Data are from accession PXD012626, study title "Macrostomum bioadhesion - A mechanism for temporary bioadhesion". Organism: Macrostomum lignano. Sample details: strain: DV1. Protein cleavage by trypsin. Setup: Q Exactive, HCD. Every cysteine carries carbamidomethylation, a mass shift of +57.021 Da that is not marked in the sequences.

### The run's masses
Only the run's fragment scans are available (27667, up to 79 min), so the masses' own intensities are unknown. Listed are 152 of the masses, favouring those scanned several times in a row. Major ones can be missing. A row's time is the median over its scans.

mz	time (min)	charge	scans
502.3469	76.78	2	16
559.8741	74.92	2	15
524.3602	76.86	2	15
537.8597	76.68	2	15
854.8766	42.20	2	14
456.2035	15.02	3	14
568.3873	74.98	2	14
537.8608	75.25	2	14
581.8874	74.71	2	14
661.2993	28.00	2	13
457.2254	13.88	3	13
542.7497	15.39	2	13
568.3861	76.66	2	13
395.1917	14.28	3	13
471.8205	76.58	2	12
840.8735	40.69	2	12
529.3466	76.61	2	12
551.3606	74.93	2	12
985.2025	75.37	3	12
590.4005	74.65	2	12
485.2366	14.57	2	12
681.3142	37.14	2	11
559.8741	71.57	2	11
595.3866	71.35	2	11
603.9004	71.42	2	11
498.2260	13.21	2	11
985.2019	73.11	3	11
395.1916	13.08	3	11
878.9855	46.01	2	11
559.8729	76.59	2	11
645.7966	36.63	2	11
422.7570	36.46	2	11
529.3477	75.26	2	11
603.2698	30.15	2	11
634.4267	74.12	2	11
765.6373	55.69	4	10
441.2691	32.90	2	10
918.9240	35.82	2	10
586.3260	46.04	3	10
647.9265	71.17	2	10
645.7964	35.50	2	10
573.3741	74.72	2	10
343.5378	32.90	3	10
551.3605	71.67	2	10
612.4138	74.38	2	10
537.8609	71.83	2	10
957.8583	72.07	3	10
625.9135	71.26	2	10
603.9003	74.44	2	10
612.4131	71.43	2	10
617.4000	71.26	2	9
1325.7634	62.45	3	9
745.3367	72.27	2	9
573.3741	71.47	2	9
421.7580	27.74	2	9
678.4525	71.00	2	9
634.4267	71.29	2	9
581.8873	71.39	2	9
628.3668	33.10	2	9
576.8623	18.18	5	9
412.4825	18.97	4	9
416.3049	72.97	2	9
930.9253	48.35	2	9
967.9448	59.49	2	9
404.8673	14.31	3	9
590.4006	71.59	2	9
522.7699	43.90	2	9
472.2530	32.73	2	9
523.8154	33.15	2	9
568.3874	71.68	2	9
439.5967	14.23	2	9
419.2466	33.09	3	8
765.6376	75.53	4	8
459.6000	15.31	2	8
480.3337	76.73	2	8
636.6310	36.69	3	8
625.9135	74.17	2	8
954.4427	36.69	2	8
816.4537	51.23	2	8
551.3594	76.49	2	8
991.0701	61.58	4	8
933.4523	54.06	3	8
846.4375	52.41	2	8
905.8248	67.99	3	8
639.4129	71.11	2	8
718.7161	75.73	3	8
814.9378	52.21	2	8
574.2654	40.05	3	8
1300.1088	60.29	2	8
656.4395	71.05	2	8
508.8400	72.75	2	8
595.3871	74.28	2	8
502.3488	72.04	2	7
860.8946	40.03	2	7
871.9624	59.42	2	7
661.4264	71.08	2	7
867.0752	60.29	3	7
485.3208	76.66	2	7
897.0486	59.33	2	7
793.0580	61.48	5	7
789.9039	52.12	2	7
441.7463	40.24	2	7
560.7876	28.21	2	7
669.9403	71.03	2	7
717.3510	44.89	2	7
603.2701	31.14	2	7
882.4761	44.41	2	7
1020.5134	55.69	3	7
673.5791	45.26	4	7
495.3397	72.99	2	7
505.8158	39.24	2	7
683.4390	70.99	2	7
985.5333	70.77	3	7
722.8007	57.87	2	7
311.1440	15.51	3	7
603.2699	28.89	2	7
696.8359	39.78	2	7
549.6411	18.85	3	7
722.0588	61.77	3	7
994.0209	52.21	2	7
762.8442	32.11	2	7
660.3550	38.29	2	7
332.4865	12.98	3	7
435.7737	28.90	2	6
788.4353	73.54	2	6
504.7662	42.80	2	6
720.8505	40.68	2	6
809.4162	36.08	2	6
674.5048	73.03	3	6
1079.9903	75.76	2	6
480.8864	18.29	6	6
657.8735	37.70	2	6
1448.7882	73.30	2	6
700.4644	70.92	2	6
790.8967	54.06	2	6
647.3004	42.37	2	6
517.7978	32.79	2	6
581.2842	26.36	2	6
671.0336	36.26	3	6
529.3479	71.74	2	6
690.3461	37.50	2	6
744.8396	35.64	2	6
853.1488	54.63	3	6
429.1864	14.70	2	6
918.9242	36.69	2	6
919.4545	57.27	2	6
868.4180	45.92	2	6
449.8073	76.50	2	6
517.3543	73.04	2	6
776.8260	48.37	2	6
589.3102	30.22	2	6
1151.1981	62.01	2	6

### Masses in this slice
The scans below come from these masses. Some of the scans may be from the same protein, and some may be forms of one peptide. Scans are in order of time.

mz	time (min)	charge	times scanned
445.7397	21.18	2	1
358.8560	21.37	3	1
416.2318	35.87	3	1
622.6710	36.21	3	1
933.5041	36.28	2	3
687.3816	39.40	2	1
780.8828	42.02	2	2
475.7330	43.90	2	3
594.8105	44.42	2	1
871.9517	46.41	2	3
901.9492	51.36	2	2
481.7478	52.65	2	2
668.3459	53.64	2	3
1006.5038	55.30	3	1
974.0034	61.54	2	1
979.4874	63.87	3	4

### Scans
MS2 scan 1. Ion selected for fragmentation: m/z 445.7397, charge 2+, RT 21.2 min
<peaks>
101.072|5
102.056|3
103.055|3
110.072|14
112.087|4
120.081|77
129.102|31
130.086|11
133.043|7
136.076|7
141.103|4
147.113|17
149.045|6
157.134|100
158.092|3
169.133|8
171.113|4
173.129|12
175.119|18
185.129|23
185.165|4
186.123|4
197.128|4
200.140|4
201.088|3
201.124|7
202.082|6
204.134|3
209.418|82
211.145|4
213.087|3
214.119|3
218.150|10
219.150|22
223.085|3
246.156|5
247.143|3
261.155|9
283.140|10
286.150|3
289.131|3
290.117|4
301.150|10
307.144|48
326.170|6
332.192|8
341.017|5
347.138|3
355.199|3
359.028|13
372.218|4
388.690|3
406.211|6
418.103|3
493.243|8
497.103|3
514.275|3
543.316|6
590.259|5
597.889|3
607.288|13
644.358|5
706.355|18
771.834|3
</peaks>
Ion assignments: 147.113 y1, 307.144 y2, 406.211 y3, 493.243 y4, 607.288 y5, 706.355 y6, 185.129 b2, 129.102 y1-18, 130.086 y1-17, 289.131 y2-18, 290.117 y2-17, 590.259 y5-17, 157.134 a2, 283.140 VNS-18 internal, 301.150 VNS internal, 347.138 SVC internal, 133.043 imm C(cam)
Sequence: AIVNSVCK
ID confidence: 95%
Also possible: none

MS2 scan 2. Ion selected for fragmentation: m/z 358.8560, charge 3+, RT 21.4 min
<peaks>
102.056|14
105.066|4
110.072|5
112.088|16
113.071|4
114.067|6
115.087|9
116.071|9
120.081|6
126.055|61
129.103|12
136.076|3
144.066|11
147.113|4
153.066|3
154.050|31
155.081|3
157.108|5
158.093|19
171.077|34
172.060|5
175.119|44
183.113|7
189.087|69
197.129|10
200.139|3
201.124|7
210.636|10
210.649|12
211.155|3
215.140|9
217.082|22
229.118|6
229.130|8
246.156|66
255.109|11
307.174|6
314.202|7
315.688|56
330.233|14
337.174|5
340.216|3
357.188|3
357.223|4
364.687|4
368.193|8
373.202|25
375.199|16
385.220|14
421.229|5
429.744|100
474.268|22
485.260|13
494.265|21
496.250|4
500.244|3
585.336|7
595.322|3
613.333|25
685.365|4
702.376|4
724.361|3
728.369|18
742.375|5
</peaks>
Ion assignments: 175.119 y1, 246.156 y2, 375.199 y3, 474.268 y4, 315.688 y5^2+, 373.202 y6^2+, 429.744 y7^2+, 494.265 y8^2+, 217.082 b2, 157.108 y1-18, 158.093 y1-17, 229.130 y2-17, 357.188 y3-18, 307.174 y5-17^2+, 728.369 y6-17, 364.687 y6-17^2+, 421.229 y7-17^2+, 485.260 y8-18^2+, 189.087 a2, 201.124 LD-28 internal, 229.118 LD internal, 385.220 LDR internal, 500.244 DRVE internal, 102.056 imm E, 112.088 imm R-17
Sequence: SELDRVEAR
ID confidence: 99%
Also possible: none

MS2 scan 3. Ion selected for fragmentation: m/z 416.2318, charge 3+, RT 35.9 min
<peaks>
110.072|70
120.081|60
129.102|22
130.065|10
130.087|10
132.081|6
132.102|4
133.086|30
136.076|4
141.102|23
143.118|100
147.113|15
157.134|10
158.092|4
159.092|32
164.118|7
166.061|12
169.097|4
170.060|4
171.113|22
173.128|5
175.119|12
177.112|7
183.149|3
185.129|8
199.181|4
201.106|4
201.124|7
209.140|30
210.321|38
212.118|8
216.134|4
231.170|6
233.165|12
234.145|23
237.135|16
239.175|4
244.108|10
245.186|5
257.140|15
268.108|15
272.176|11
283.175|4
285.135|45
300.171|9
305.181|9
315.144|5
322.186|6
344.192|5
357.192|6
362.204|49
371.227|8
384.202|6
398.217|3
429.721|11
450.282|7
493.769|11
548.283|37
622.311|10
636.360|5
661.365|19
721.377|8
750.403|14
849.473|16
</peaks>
Ion assignments: 147.113 y1, 450.282 y3, 636.360 y4, 750.403 y5, 849.473 y6, 493.769 y7^2+, 398.217 b3, 129.102 y1-18, 130.087 y1-17, 233.165 a2, 384.202 FHV internal, 110.072 imm H, 120.081 imm F, 159.092 imm W
Sequence: IFHVNWFRK
ID confidence: 99%
Also possible: none

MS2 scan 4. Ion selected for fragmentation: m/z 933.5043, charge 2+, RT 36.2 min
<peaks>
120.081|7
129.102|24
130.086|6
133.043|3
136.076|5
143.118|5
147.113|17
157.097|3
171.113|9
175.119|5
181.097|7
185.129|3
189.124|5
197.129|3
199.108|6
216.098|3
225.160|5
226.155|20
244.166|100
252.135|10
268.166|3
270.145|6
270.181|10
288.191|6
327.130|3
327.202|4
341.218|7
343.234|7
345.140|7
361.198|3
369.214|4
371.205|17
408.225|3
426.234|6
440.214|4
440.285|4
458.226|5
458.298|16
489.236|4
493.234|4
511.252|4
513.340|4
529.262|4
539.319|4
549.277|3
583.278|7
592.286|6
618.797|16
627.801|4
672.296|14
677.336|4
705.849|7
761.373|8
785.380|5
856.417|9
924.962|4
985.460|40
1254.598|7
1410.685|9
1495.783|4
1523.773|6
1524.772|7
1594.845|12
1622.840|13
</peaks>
Ion assignments: 147.113 y1, 244.166 y2, 343.234 y3, 513.340 y5, 371.205 b3, 672.296 b6, 785.380 b7, 856.417 b8, 985.460 b9, 493.234 b9^2+, 592.286 b11^2+, 1254.598 b12, 627.801 b12^2+, 677.336 b13^2+, 1410.685 b14, 705.849 b14^2+, 1523.773 b15, 1622.840 b16, 129.102 y1-18, 130.086 y1-17, 226.155 y2-18, 583.278 b11-18^2+, 618.797 b12-18^2+, 1495.783 a15, 1594.845 a16, 143.118 AV-28 internal, 157.097 VG internal, 171.113 AV internal, 181.097 PT-18 internal, 185.129 IA internal, 197.129 VP internal, 199.108 PT internal, 252.135 PTA-18 internal, 270.145 PTA internal, 270.181 VGL internal, 341.218 AVGL internal, 369.214 PTAV internal, 426.234 PTAVG internal, 539.319 PTAVGL internal, 1524.772 b15 isotope
Sequence: RVDGEDIAEPTAVGLVPK
ID confidence: 99%
Also possible: none

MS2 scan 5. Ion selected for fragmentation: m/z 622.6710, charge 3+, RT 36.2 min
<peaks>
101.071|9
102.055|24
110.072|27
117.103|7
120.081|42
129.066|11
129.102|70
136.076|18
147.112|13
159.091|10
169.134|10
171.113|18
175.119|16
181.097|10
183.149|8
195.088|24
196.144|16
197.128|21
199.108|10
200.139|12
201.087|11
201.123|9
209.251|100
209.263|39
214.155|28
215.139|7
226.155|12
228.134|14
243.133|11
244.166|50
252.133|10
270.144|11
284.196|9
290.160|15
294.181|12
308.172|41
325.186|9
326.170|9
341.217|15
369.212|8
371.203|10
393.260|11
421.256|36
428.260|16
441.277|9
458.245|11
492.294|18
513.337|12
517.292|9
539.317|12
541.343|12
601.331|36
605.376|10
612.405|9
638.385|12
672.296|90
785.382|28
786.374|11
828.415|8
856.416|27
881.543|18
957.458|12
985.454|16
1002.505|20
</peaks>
The same neutral mass as scan 4, at another charge and at about the same time. Recurring here: scan 4's b3, b6, b7, b8, b9, y1, y2 and y5.
Ion assignments: 147.112 y1, 244.166 y2, 513.337 y5, 612.405 y6, 881.543 y9, 441.277 y9^2+, 371.203 b3, 672.296 b6, 785.382 b7, 856.416 b8, 985.454 b9, 129.102 y1-18, 226.155 y2-18, 120.081 b2-17^2+, 828.415 a8, 957.458 a9, 228.134 AVG internal, 252.133 PTA-18 internal, 270.144 PTA internal, 341.217 AVGL internal, 369.212 PTAV internal, 539.317 PTAVGL internal, 102.055 imm E
Sequence: RVDGEDIAEPTAVGLVPK
ID confidence: 99%
Also possible: none

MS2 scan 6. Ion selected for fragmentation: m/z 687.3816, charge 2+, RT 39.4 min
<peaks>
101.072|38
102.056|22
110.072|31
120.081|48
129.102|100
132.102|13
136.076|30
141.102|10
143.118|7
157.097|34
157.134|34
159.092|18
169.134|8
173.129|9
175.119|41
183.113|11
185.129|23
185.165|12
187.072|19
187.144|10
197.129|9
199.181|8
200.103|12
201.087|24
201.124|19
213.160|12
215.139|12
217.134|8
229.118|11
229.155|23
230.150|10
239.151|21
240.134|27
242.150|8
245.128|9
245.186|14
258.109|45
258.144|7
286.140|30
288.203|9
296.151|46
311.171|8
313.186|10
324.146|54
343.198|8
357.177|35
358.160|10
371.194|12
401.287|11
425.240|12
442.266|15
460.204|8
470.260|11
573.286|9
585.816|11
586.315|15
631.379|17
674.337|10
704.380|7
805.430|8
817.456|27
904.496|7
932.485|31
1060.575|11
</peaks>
Ion assignments: 175.119 y1, 288.203 y2, 401.287 y3, 631.379 y5, 817.456 y6, 932.485 y7, 1060.575 y8, 185.129 b2, 313.186 b3, 585.816 y9-18^2+, 586.315 y9-17^2+, 157.134 a2, 101.072 imm Q, 102.056 imm E, 159.092 imm W
Sequence: LAQKDWTEILR picked at isotope +1
ID confidence: 99%
Also possible: none

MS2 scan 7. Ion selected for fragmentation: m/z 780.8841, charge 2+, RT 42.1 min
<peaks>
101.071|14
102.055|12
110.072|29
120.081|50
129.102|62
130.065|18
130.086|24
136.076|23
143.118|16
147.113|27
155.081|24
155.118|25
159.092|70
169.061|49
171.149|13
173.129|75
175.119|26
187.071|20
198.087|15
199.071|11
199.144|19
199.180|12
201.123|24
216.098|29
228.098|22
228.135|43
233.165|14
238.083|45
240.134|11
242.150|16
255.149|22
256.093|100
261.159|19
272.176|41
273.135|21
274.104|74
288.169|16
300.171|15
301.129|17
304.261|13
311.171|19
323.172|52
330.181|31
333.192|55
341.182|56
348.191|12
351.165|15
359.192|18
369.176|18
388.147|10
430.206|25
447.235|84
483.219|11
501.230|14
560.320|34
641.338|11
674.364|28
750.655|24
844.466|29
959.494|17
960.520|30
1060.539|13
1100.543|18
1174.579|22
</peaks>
Ion assignments: 147.113 y1, 333.192 y2, 447.235 y3, 560.320 y4, 674.364 y5, 844.466 y7, 959.494 y8, 1060.539 y9, 1174.579 y10, 187.071 b2, 274.104 b3, 501.230 b5, 129.102 y1-18, 130.086 y1-17, 430.206 y3-17, 169.061 b2-18, 256.093 b3-18, 369.176 b4-18, 483.219 b5-18, 102.055 a1, 388.147 NTDG internal, 159.092 imm W
Sequence: EGSINTDGLNINWK
ID confidence: 99%
Also possible: none

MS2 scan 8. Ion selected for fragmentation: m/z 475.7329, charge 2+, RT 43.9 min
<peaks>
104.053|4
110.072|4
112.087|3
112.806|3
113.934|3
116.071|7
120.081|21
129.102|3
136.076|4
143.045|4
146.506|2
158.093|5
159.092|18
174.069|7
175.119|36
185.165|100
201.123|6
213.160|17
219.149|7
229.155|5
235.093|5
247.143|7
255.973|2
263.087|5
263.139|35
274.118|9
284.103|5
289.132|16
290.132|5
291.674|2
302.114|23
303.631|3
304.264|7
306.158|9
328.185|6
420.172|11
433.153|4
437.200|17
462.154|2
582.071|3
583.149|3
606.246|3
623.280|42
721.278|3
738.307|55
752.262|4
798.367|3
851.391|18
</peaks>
Ion assignments: 175.119 y1, 306.158 y2, 437.200 y3, 623.280 y4, 738.307 y5, 851.391 y6, 213.160 b2, 328.185 b3, 158.093 y1-17, 289.132 y2-17, 420.172 y3-17, 303.631 y4-17^2+, 721.278 y5-17, 185.165 a2, 235.093 MM-28 internal, 263.087 MM internal, 274.118 DW-28 internal, 302.114 DW internal, 433.153 DWM internal, 104.053 imm M, 112.087 imm R-17, 159.092 imm W
Sequence: VLDWMMR
ID confidence: 99%
Also possible: none

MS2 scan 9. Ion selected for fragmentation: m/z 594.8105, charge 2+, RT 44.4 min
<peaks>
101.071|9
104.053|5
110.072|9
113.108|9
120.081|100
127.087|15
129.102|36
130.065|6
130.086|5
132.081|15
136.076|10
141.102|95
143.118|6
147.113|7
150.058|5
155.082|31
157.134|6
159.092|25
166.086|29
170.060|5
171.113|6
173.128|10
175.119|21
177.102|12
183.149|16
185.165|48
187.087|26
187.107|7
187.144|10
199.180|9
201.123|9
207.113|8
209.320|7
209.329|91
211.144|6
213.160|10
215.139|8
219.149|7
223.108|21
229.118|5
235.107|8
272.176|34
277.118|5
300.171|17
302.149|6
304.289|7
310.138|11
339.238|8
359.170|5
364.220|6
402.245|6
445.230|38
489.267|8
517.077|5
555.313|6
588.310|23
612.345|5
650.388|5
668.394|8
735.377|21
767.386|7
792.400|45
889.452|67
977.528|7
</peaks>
Ion assignments: 175.119 y1, 402.245 y3, 588.310 y5, 735.377 y6, 792.400 y7, 889.452 y8, 445.230 y8^2+, 300.171 b2, 272.176 a2, 302.149 PGF internal, 359.170 PGFG internal, 120.081 imm F, 159.092 imm W
Sequence: LWPGFGENIR
ID confidence: 99%
Also possible: none

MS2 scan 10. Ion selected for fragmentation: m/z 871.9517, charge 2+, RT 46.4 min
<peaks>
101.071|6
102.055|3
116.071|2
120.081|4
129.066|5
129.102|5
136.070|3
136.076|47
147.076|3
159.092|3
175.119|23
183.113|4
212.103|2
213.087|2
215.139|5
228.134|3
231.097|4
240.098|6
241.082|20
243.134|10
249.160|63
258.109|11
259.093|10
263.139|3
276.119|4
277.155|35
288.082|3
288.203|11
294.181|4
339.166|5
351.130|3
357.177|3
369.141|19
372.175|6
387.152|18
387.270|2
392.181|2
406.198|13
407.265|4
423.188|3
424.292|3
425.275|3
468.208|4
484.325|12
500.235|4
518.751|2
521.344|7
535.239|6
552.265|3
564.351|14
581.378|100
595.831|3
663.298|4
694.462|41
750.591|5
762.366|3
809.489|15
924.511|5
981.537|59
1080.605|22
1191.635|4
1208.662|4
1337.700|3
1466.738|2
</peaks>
Ion assignments: 175.119 y1, 288.203 y2, 387.270 y3, 484.325 y4, 581.378 y5, 694.462 y6, 809.489 y7, 924.511 y8, 981.537 y9, 1080.605 y10, 1208.662 y11, 1337.700 y12, 1466.738 y13, 277.155 b2, 406.198 b3, 535.239 b4, 663.298 b5, 762.366 b6, 564.351 y5-17, 1191.635 y11-17, 595.831 y11-18^2+, 249.160 a2, 215.139 LE-28 internal, 228.134 QV internal, 231.097 EE-28 internal, 240.098 EQ-18 internal, 241.082 EE-18 internal, 243.134 LE internal, 258.109 EQ internal, 259.093 EE internal, 288.082 GDD internal, 294.181 PPV internal, 339.166 EQV-18 internal, 357.177 EQV internal, 369.141 EEQ-18 internal, 372.175 LEE internal, 387.152 EEQ internal, 407.265 IPPV internal, 500.235 LEEQ internal, 101.071 imm Q, 102.055 imm E, 136.076 imm Y
Sequence: YLEEQVGDDIPPVLR
ID confidence: 99%
Also possible: none

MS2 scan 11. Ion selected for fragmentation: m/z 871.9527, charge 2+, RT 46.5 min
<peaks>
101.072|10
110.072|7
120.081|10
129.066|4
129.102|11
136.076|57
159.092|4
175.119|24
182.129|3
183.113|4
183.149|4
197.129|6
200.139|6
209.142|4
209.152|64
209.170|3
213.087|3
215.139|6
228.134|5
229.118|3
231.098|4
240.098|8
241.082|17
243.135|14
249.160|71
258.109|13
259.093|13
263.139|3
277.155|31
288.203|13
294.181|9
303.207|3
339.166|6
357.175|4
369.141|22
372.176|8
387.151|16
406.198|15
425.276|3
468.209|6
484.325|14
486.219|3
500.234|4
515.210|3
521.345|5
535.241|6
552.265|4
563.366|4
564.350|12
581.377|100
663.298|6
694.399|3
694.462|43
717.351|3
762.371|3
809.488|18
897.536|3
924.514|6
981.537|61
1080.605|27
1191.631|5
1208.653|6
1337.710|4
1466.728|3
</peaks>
Same precursor as scan 10 and at about the same time. The peaks in common include scan 10's y4, y5, y6, y7, y8, y9, y10 and y12.
Ion assignments: 175.119 y1, 288.203 y2, 484.325 y4, 581.377 y5, 694.462 y6, 809.488 y7, 924.514 y8, 981.537 y9, 1080.605 y10, 1337.710 y12, 277.155 b2, 406.198 b3, 535.241 b4, 663.298 b5, 762.371 b6, 564.350 y5-17, 1191.631 y11-17, 249.160 a2, 197.129 PV internal, 200.139 QV-28 internal, 215.139 LE-28 internal, 228.134 QV internal, 229.118 DI internal, 231.098 EE-28 internal, 240.098 EQ-18 internal, 241.082 EE-18 internal, 243.135 LE internal, 258.109 EQ internal, 259.093 EE internal, 294.181 PPV internal, 339.166 EQV-18 internal, 357.175 EQV internal, 369.141 EEQ-18 internal, 372.176 LEE internal, 387.151 EEQ internal, 486.219 EEQV internal, 500.234 LEEQ internal, 101.072 imm Q, 136.076 imm Y
Sequence: YLEEQVGDDIPPVLR
ID confidence: 99%
Also possible: none

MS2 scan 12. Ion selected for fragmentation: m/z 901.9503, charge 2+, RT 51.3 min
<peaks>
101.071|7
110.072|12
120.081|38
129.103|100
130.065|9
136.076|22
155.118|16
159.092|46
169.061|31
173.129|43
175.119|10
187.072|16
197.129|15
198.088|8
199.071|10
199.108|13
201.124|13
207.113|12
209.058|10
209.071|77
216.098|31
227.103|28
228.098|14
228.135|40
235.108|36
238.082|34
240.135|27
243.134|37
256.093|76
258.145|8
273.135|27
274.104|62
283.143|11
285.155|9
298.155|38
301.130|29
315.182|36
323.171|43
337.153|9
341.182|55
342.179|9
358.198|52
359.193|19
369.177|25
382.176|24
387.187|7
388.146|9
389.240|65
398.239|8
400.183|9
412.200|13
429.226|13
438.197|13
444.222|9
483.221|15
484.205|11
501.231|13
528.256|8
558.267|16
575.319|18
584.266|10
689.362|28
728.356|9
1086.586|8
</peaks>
Compared with scan 7, the neutral mass is about 242.13 Da heavier. Shared peaks include scan 7's b2, b3 and b5. Moved by the same mass: scan 7's y1 to 389.240 (y3 here), y2 to 575.319 (y4 here), y3 to 689.362 (y5 here), y7 to 1086.586 (y9 here).
Ion assignments: 389.240 y3, 575.319 y4, 689.362 y5, 1086.586 y9, 187.072 b2, 274.104 b3, 387.187 b4, 501.231 b5, 243.134 y2-18, 169.061 b2-18, 256.093 b3-18, 369.177 b4-18, 483.221 b5-18, 484.205 b5-17, 584.266 b6-18, 359.193 a4, 240.135 GSI-18 internal, 258.145 GSI internal, 285.155 GLN internal, 342.179 NIN internal, 388.146 NTDG internal, 398.239 GLNI internal, 400.183 DGLN internal, 429.226 NWK internal, 444.222 WKE internal, 528.256 NINW internal, 558.267 NWKE internal, 159.092 imm W
Sequence: EGSINTDGLNINWKEL
ID confidence: 99%
Also possible: none

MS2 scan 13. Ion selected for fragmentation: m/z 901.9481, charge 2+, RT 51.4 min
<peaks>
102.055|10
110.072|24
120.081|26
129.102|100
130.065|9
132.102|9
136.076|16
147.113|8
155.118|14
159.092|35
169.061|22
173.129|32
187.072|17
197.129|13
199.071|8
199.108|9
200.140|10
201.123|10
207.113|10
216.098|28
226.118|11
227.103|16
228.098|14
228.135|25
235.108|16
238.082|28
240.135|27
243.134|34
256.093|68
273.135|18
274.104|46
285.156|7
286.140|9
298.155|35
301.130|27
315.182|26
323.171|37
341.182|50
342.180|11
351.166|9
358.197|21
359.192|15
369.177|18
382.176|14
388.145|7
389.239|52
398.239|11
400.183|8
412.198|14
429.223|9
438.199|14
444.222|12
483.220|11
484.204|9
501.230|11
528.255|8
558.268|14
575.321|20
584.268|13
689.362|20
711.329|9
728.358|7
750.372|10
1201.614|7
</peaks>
Same precursor as scan 12 and at about the same time. Shared peaks include scan 12's b2, b3, b5, y3, y4 and y5.
Ion assignments: 132.102 y1, 389.239 y3, 575.321 y4, 689.362 y5, 1201.614 y10, 187.072 b2, 274.104 b3, 501.230 b5, 243.134 y2-18, 169.061 b2-18, 256.093 b3-18, 369.177 b4-18, 483.220 b5-18, 484.204 b5-17, 584.268 b6-18, 102.055 a1, 285.156 GLN internal, 286.140 DGL internal, 342.180 NIN internal, 388.145 NTDG internal, 398.239 GLNI internal, 400.183 DGLN internal, 429.223 NWK internal, 444.222 WKE internal, 528.255 NINW internal, 558.268 NWKE internal, 159.092 imm W
Sequence: EGSINTDGLNINWKEL
ID confidence: 99%
Also possible: none

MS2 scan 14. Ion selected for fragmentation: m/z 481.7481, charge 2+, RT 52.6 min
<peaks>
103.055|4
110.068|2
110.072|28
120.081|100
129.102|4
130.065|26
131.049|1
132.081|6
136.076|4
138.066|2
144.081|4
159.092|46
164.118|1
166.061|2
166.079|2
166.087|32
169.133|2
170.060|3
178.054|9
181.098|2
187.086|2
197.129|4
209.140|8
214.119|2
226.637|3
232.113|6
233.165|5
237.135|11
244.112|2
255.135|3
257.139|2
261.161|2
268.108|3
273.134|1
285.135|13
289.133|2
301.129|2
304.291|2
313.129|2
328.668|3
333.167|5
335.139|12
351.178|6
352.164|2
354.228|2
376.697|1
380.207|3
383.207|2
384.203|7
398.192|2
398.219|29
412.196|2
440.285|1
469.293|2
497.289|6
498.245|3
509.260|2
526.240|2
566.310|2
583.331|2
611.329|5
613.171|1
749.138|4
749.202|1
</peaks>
Relative to scan 3, this peptide measures about 284.19 Da lighter. The peaks in common include that scan's b3. Shifted by that mass: scan 3's y3 to 166.087 (y1 here), y4 to 352.164 (y2 here).
Ion assignments: 166.087 y1, 352.164 y2, 261.161 b2, 398.219 b3, 497.289 b4, 611.329 b5, 380.207 b3-18, 233.165 a2, 469.293 a4, 583.331 a5, 209.140 HV-28 internal, 214.119 VN internal, 237.135 HV internal, 257.139 FH-28 internal, 273.134 NW-28 internal, 285.135 FH internal, 301.129 NW internal, 351.178 HVN internal, 384.203 FHV internal, 498.245 FHVN internal, 110.072 imm H, 120.081 imm F, 159.092 imm W
Sequence: IFHVNWF
ID confidence: 90%
Also possible: none

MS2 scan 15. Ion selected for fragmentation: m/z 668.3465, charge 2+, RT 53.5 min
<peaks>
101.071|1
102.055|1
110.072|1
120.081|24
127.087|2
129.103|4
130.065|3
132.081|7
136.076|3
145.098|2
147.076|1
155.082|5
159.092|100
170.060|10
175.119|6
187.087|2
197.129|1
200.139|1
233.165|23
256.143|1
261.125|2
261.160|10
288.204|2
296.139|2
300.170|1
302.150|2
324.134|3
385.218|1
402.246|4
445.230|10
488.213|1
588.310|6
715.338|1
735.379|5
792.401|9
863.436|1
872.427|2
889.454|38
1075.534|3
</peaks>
Against scan 9, this peptide measures about 147.07 Da heavier. The peaks in common include scan 9's y1, y3, y5, y6, y7, y8 and y8^2+.
Ion assignments: 175.119 y1, 288.204 y2, 402.246 y3, 588.310 y5, 735.379 y6, 792.401 y7, 889.454 y8, 445.230 y8^2+, 1075.534 y9, 261.160 b2, 385.218 y3-17, 872.427 y8-17, 233.165 a2, 127.087 PG-28 internal, 155.082 PG internal, 300.170 LW internal, 302.150 PGF internal, 488.213 PGFGE internal, 102.055 imm E, 120.081 imm F, 159.092 imm W
Sequence: FLWPGFGENIR
ID confidence: 99%
Also possible: none

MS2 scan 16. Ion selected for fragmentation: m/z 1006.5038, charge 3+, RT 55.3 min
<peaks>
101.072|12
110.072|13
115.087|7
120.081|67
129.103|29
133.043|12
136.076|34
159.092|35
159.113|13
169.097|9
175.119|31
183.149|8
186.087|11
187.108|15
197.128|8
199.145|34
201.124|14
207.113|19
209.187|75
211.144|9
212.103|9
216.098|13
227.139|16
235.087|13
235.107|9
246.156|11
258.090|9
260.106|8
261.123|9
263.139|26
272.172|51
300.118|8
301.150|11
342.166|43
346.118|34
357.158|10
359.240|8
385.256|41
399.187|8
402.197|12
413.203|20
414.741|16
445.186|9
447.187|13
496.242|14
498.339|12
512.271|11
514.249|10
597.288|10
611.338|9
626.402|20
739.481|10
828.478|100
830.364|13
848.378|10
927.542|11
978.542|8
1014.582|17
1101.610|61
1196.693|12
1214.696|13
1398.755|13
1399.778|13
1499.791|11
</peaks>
Ion assignments: 175.119 y1, 246.156 y2, 359.240 y3, 828.478 y7, 414.741 y7^2+, 927.542 y8, 1014.582 y9, 1101.610 y10, 1214.696 y11, 1399.778 y13, 187.108 b2, 301.150 b3, 402.197 b4, 848.378 b8, 1196.693 y11-18, 169.097 b2-18, 830.364 b8-18, 159.113 a2, 300.118 PSD internal, 346.118 CGQ internal, 357.158 VPC internal, 399.187 PSDV internal, 445.186 VCGQ internal, 447.187 PYGE internal, 512.271 PSDVL internal, 611.338 PSDVLV internal, 101.072 imm Q, 133.043 imm C(cam), 136.076 imm Y
Sequence: SVNTPYGEPSDVLVCGQISSVPCVLLAR
ID confidence: 90%
Also possible: none

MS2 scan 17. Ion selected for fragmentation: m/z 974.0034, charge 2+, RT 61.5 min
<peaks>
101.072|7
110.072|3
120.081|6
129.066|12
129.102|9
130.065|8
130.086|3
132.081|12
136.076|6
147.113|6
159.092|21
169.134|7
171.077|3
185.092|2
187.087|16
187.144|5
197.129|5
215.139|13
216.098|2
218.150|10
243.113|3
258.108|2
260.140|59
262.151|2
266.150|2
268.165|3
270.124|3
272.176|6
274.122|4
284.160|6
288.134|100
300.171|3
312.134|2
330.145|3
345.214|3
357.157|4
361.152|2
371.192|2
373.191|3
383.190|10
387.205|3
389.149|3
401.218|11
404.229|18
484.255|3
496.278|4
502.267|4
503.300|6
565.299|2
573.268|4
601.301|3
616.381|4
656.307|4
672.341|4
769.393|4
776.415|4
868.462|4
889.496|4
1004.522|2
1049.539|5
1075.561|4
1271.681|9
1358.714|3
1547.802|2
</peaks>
Ion assignments: 147.113 y1, 218.150 y2, 404.229 y3, 503.300 y4, 616.381 y5, 776.415 y6, 889.496 y7, 1004.522 y8, 1075.561 y9, 1271.681 y11, 1358.714 y12, 288.134 b2, 401.218 b3, 502.267 b4, 129.102 y1-18, 130.086 y1-17, 387.205 y3-17, 270.124 b2-18, 484.255 b4-18, 260.140 a2, 169.134 PV-28 internal, 185.092 SP internal, 187.144 IT-28 internal, 197.129 PV internal, 215.139 IT internal, 266.150 SPV-18 internal, 268.165 PVA internal, 272.176 WI-28 internal, 274.122 LC internal, 284.160 SPV internal, 300.171 WI internal, 371.192 SSPV internal, 373.191 CLV internal, 383.190 PVAD internal, 389.149 DLC internal, 496.278 PVADL internal, 656.307 PVADLC internal, 159.092 imm W
Sequence: TWITSSPVADLCLVWAK
ID confidence: 99%
Also possible: none

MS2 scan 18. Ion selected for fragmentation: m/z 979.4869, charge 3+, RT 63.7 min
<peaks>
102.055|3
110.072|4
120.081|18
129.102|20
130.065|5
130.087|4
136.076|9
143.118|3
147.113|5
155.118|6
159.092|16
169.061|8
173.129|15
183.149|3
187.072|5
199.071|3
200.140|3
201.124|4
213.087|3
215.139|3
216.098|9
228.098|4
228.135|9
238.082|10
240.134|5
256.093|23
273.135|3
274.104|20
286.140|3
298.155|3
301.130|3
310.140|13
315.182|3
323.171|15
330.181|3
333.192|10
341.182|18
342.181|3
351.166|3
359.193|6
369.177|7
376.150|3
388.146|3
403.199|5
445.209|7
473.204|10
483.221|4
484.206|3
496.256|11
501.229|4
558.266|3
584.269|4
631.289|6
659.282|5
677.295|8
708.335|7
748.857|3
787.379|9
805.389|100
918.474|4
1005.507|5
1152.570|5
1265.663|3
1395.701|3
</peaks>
Relative to scan 12, this peptide measures about 1133.55 Da heavier. Recurring here: that scan's b2, b3 and b5.
Ion assignments: 147.113 y1, 333.192 y2, 496.256 y3, 708.335 y5, 805.389 y6, 403.199 y6^2+, 918.474 y7, 1005.507 y8, 1152.570 y9, 1265.663 y10, 187.072 b2, 274.104 b3, 501.229 b5, 129.102 y1-18, 130.087 y1-17, 315.182 y2-18, 787.379 y6-18, 169.061 b2-18, 256.093 b3-18, 369.177 b4-18, 483.221 b5-18, 484.206 b5-17, 584.269 b6-18, 102.055 a1, 173.129 SI-28 internal, 200.140 IN-28 internal, 201.124 SI internal, 213.087 PD internal, 216.098 NT internal, 228.135 IN internal, 273.135 NW-28 internal, 286.140 DGL internal, 301.130 NW internal, 310.140 PPD internal, 376.150 PDY internal, 388.146 NTDG internal, 473.204 PPDY internal, 558.266 NWKE internal, 659.282 PPDYW internal, 120.081 imm F, 136.076 imm Y, 159.092 imm W
Sequence: EGSINTDGLNINWKELFSIPPDYWK
ID confidence: 99%
Also possible: none

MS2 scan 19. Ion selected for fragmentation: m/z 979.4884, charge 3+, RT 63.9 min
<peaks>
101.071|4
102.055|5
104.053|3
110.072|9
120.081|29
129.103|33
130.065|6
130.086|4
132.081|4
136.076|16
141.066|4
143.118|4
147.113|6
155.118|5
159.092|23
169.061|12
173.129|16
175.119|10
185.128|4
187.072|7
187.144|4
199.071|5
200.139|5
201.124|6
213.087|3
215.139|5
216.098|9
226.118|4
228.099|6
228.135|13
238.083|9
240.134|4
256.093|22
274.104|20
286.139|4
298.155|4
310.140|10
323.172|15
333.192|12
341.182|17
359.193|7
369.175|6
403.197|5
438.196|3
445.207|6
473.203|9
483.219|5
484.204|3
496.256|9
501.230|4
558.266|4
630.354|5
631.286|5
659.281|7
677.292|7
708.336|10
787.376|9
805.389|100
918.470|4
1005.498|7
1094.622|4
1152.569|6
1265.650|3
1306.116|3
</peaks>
Same precursor as scan 18 and at about the same time. Shared peaks include that scan's y3, y5, y6, y6^2+, y7, y8, y9 and y10.
Ion assignments: 147.113 y1, 333.192 y2, 496.256 y3, 708.336 y5, 805.389 y6, 403.197 y6^2+, 918.470 y7, 1005.498 y8, 1152.569 y9, 1265.650 y10, 187.072 b2, 274.104 b3, 501.230 b5, 129.103 y1-18, 130.086 y1-17, 787.376 y6-18, 169.061 b2-18, 256.093 b3-18, 369.175 b4-18, 483.219 b5-18, 484.204 b5-17, 102.055 a1, 173.129 SI-28 internal, 200.139 IN-28 internal, 201.124 SI internal, 213.087 PD internal, 216.098 NT internal, 228.135 IN internal, 286.139 DGL internal, 310.140 PPD internal, 473.203 PPDY internal, 558.266 NWKE internal, 659.281 PPDYW internal, 120.081 imm F, 136.076 imm Y, 159.092 imm W
Sequence: EGSINTDGLNINWKELFSIPPDYWK
ID confidence: 99%
Also possible: none

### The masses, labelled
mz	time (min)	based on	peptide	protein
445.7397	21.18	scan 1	AIVNSVCK	Nucleoside phosphorylase domain-containing protein (A0A267EJB2)
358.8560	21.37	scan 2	SELDRVEAR	Uncharacterized protein (A0A267ENW8)
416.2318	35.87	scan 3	IFHVNWFRK	Uncharacterized protein (A0A267ENW8)
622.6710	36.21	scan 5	RVDGEDIAEPTAVGLVPK	Uncharacterized protein (A0A267ENW8)
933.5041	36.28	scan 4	RVDGEDIAEPTAVGLVPK	Uncharacterized protein (A0A267ENW8)
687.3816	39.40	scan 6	LAQKDWTEILR picked at isotope +1	Nucleoside phosphorylase domain-containing protein (A0A267EJB2)
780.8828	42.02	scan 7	EGSINTDGLNINWK	Uncharacterized protein (A0A267ENW8)
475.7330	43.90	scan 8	VLDWMMR	Uncharacterized protein (A0A267ENW8)
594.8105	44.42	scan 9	LWPGFGENIR	Uncharacterized protein (A0A267ENW8)
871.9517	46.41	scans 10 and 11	YLEEQVGDDIPPVLR	Uncharacterized protein (A0A267ENW8)
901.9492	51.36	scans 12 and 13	EGSINTDGLNINWKEL	Uncharacterized protein (A0A267ENW8)
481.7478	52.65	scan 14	IFHVNWF	Uncharacterized protein (A0A267ENW8)
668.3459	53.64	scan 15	FLWPGFGENIR	Uncharacterized protein (A0A267ENW8)
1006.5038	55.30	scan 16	SVNTPYGEPSDVLVCGQISSVPCVLLAR	Nucleoside phosphorylase domain-containing protein (A0A267EJB2)
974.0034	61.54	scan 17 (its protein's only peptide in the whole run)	TWITSSPVADLCLVWAK	glutaryl-CoA dehydrogenase (ETF) (A0A267G0B9) (rests on one peptide)
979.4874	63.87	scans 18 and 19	EGSINTDGLNINWKELFSIPPDYWK	Uncharacterized protein (A0A267ENW8)

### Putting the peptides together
- Scans 1, 6 and 16: 3 peptides of Nucleoside phosphorylase domain-containing protein (BOX15_Mlig016180g1, A0A267EJB2). These scans cover residues 9-36, 126-133 and 234-244 of its 275 residues.
- Scans 2, 3, 4, 5, 7, 8, 9, 10, 11, 12, 13, 14, 15, 18 and 19: 11 peptides of Uncharacterized protein (BOX15_Mlig007627g1, A0A267ENW8). These scans cover residues 522-530, 536-596 and 605-628 of its 633 residues.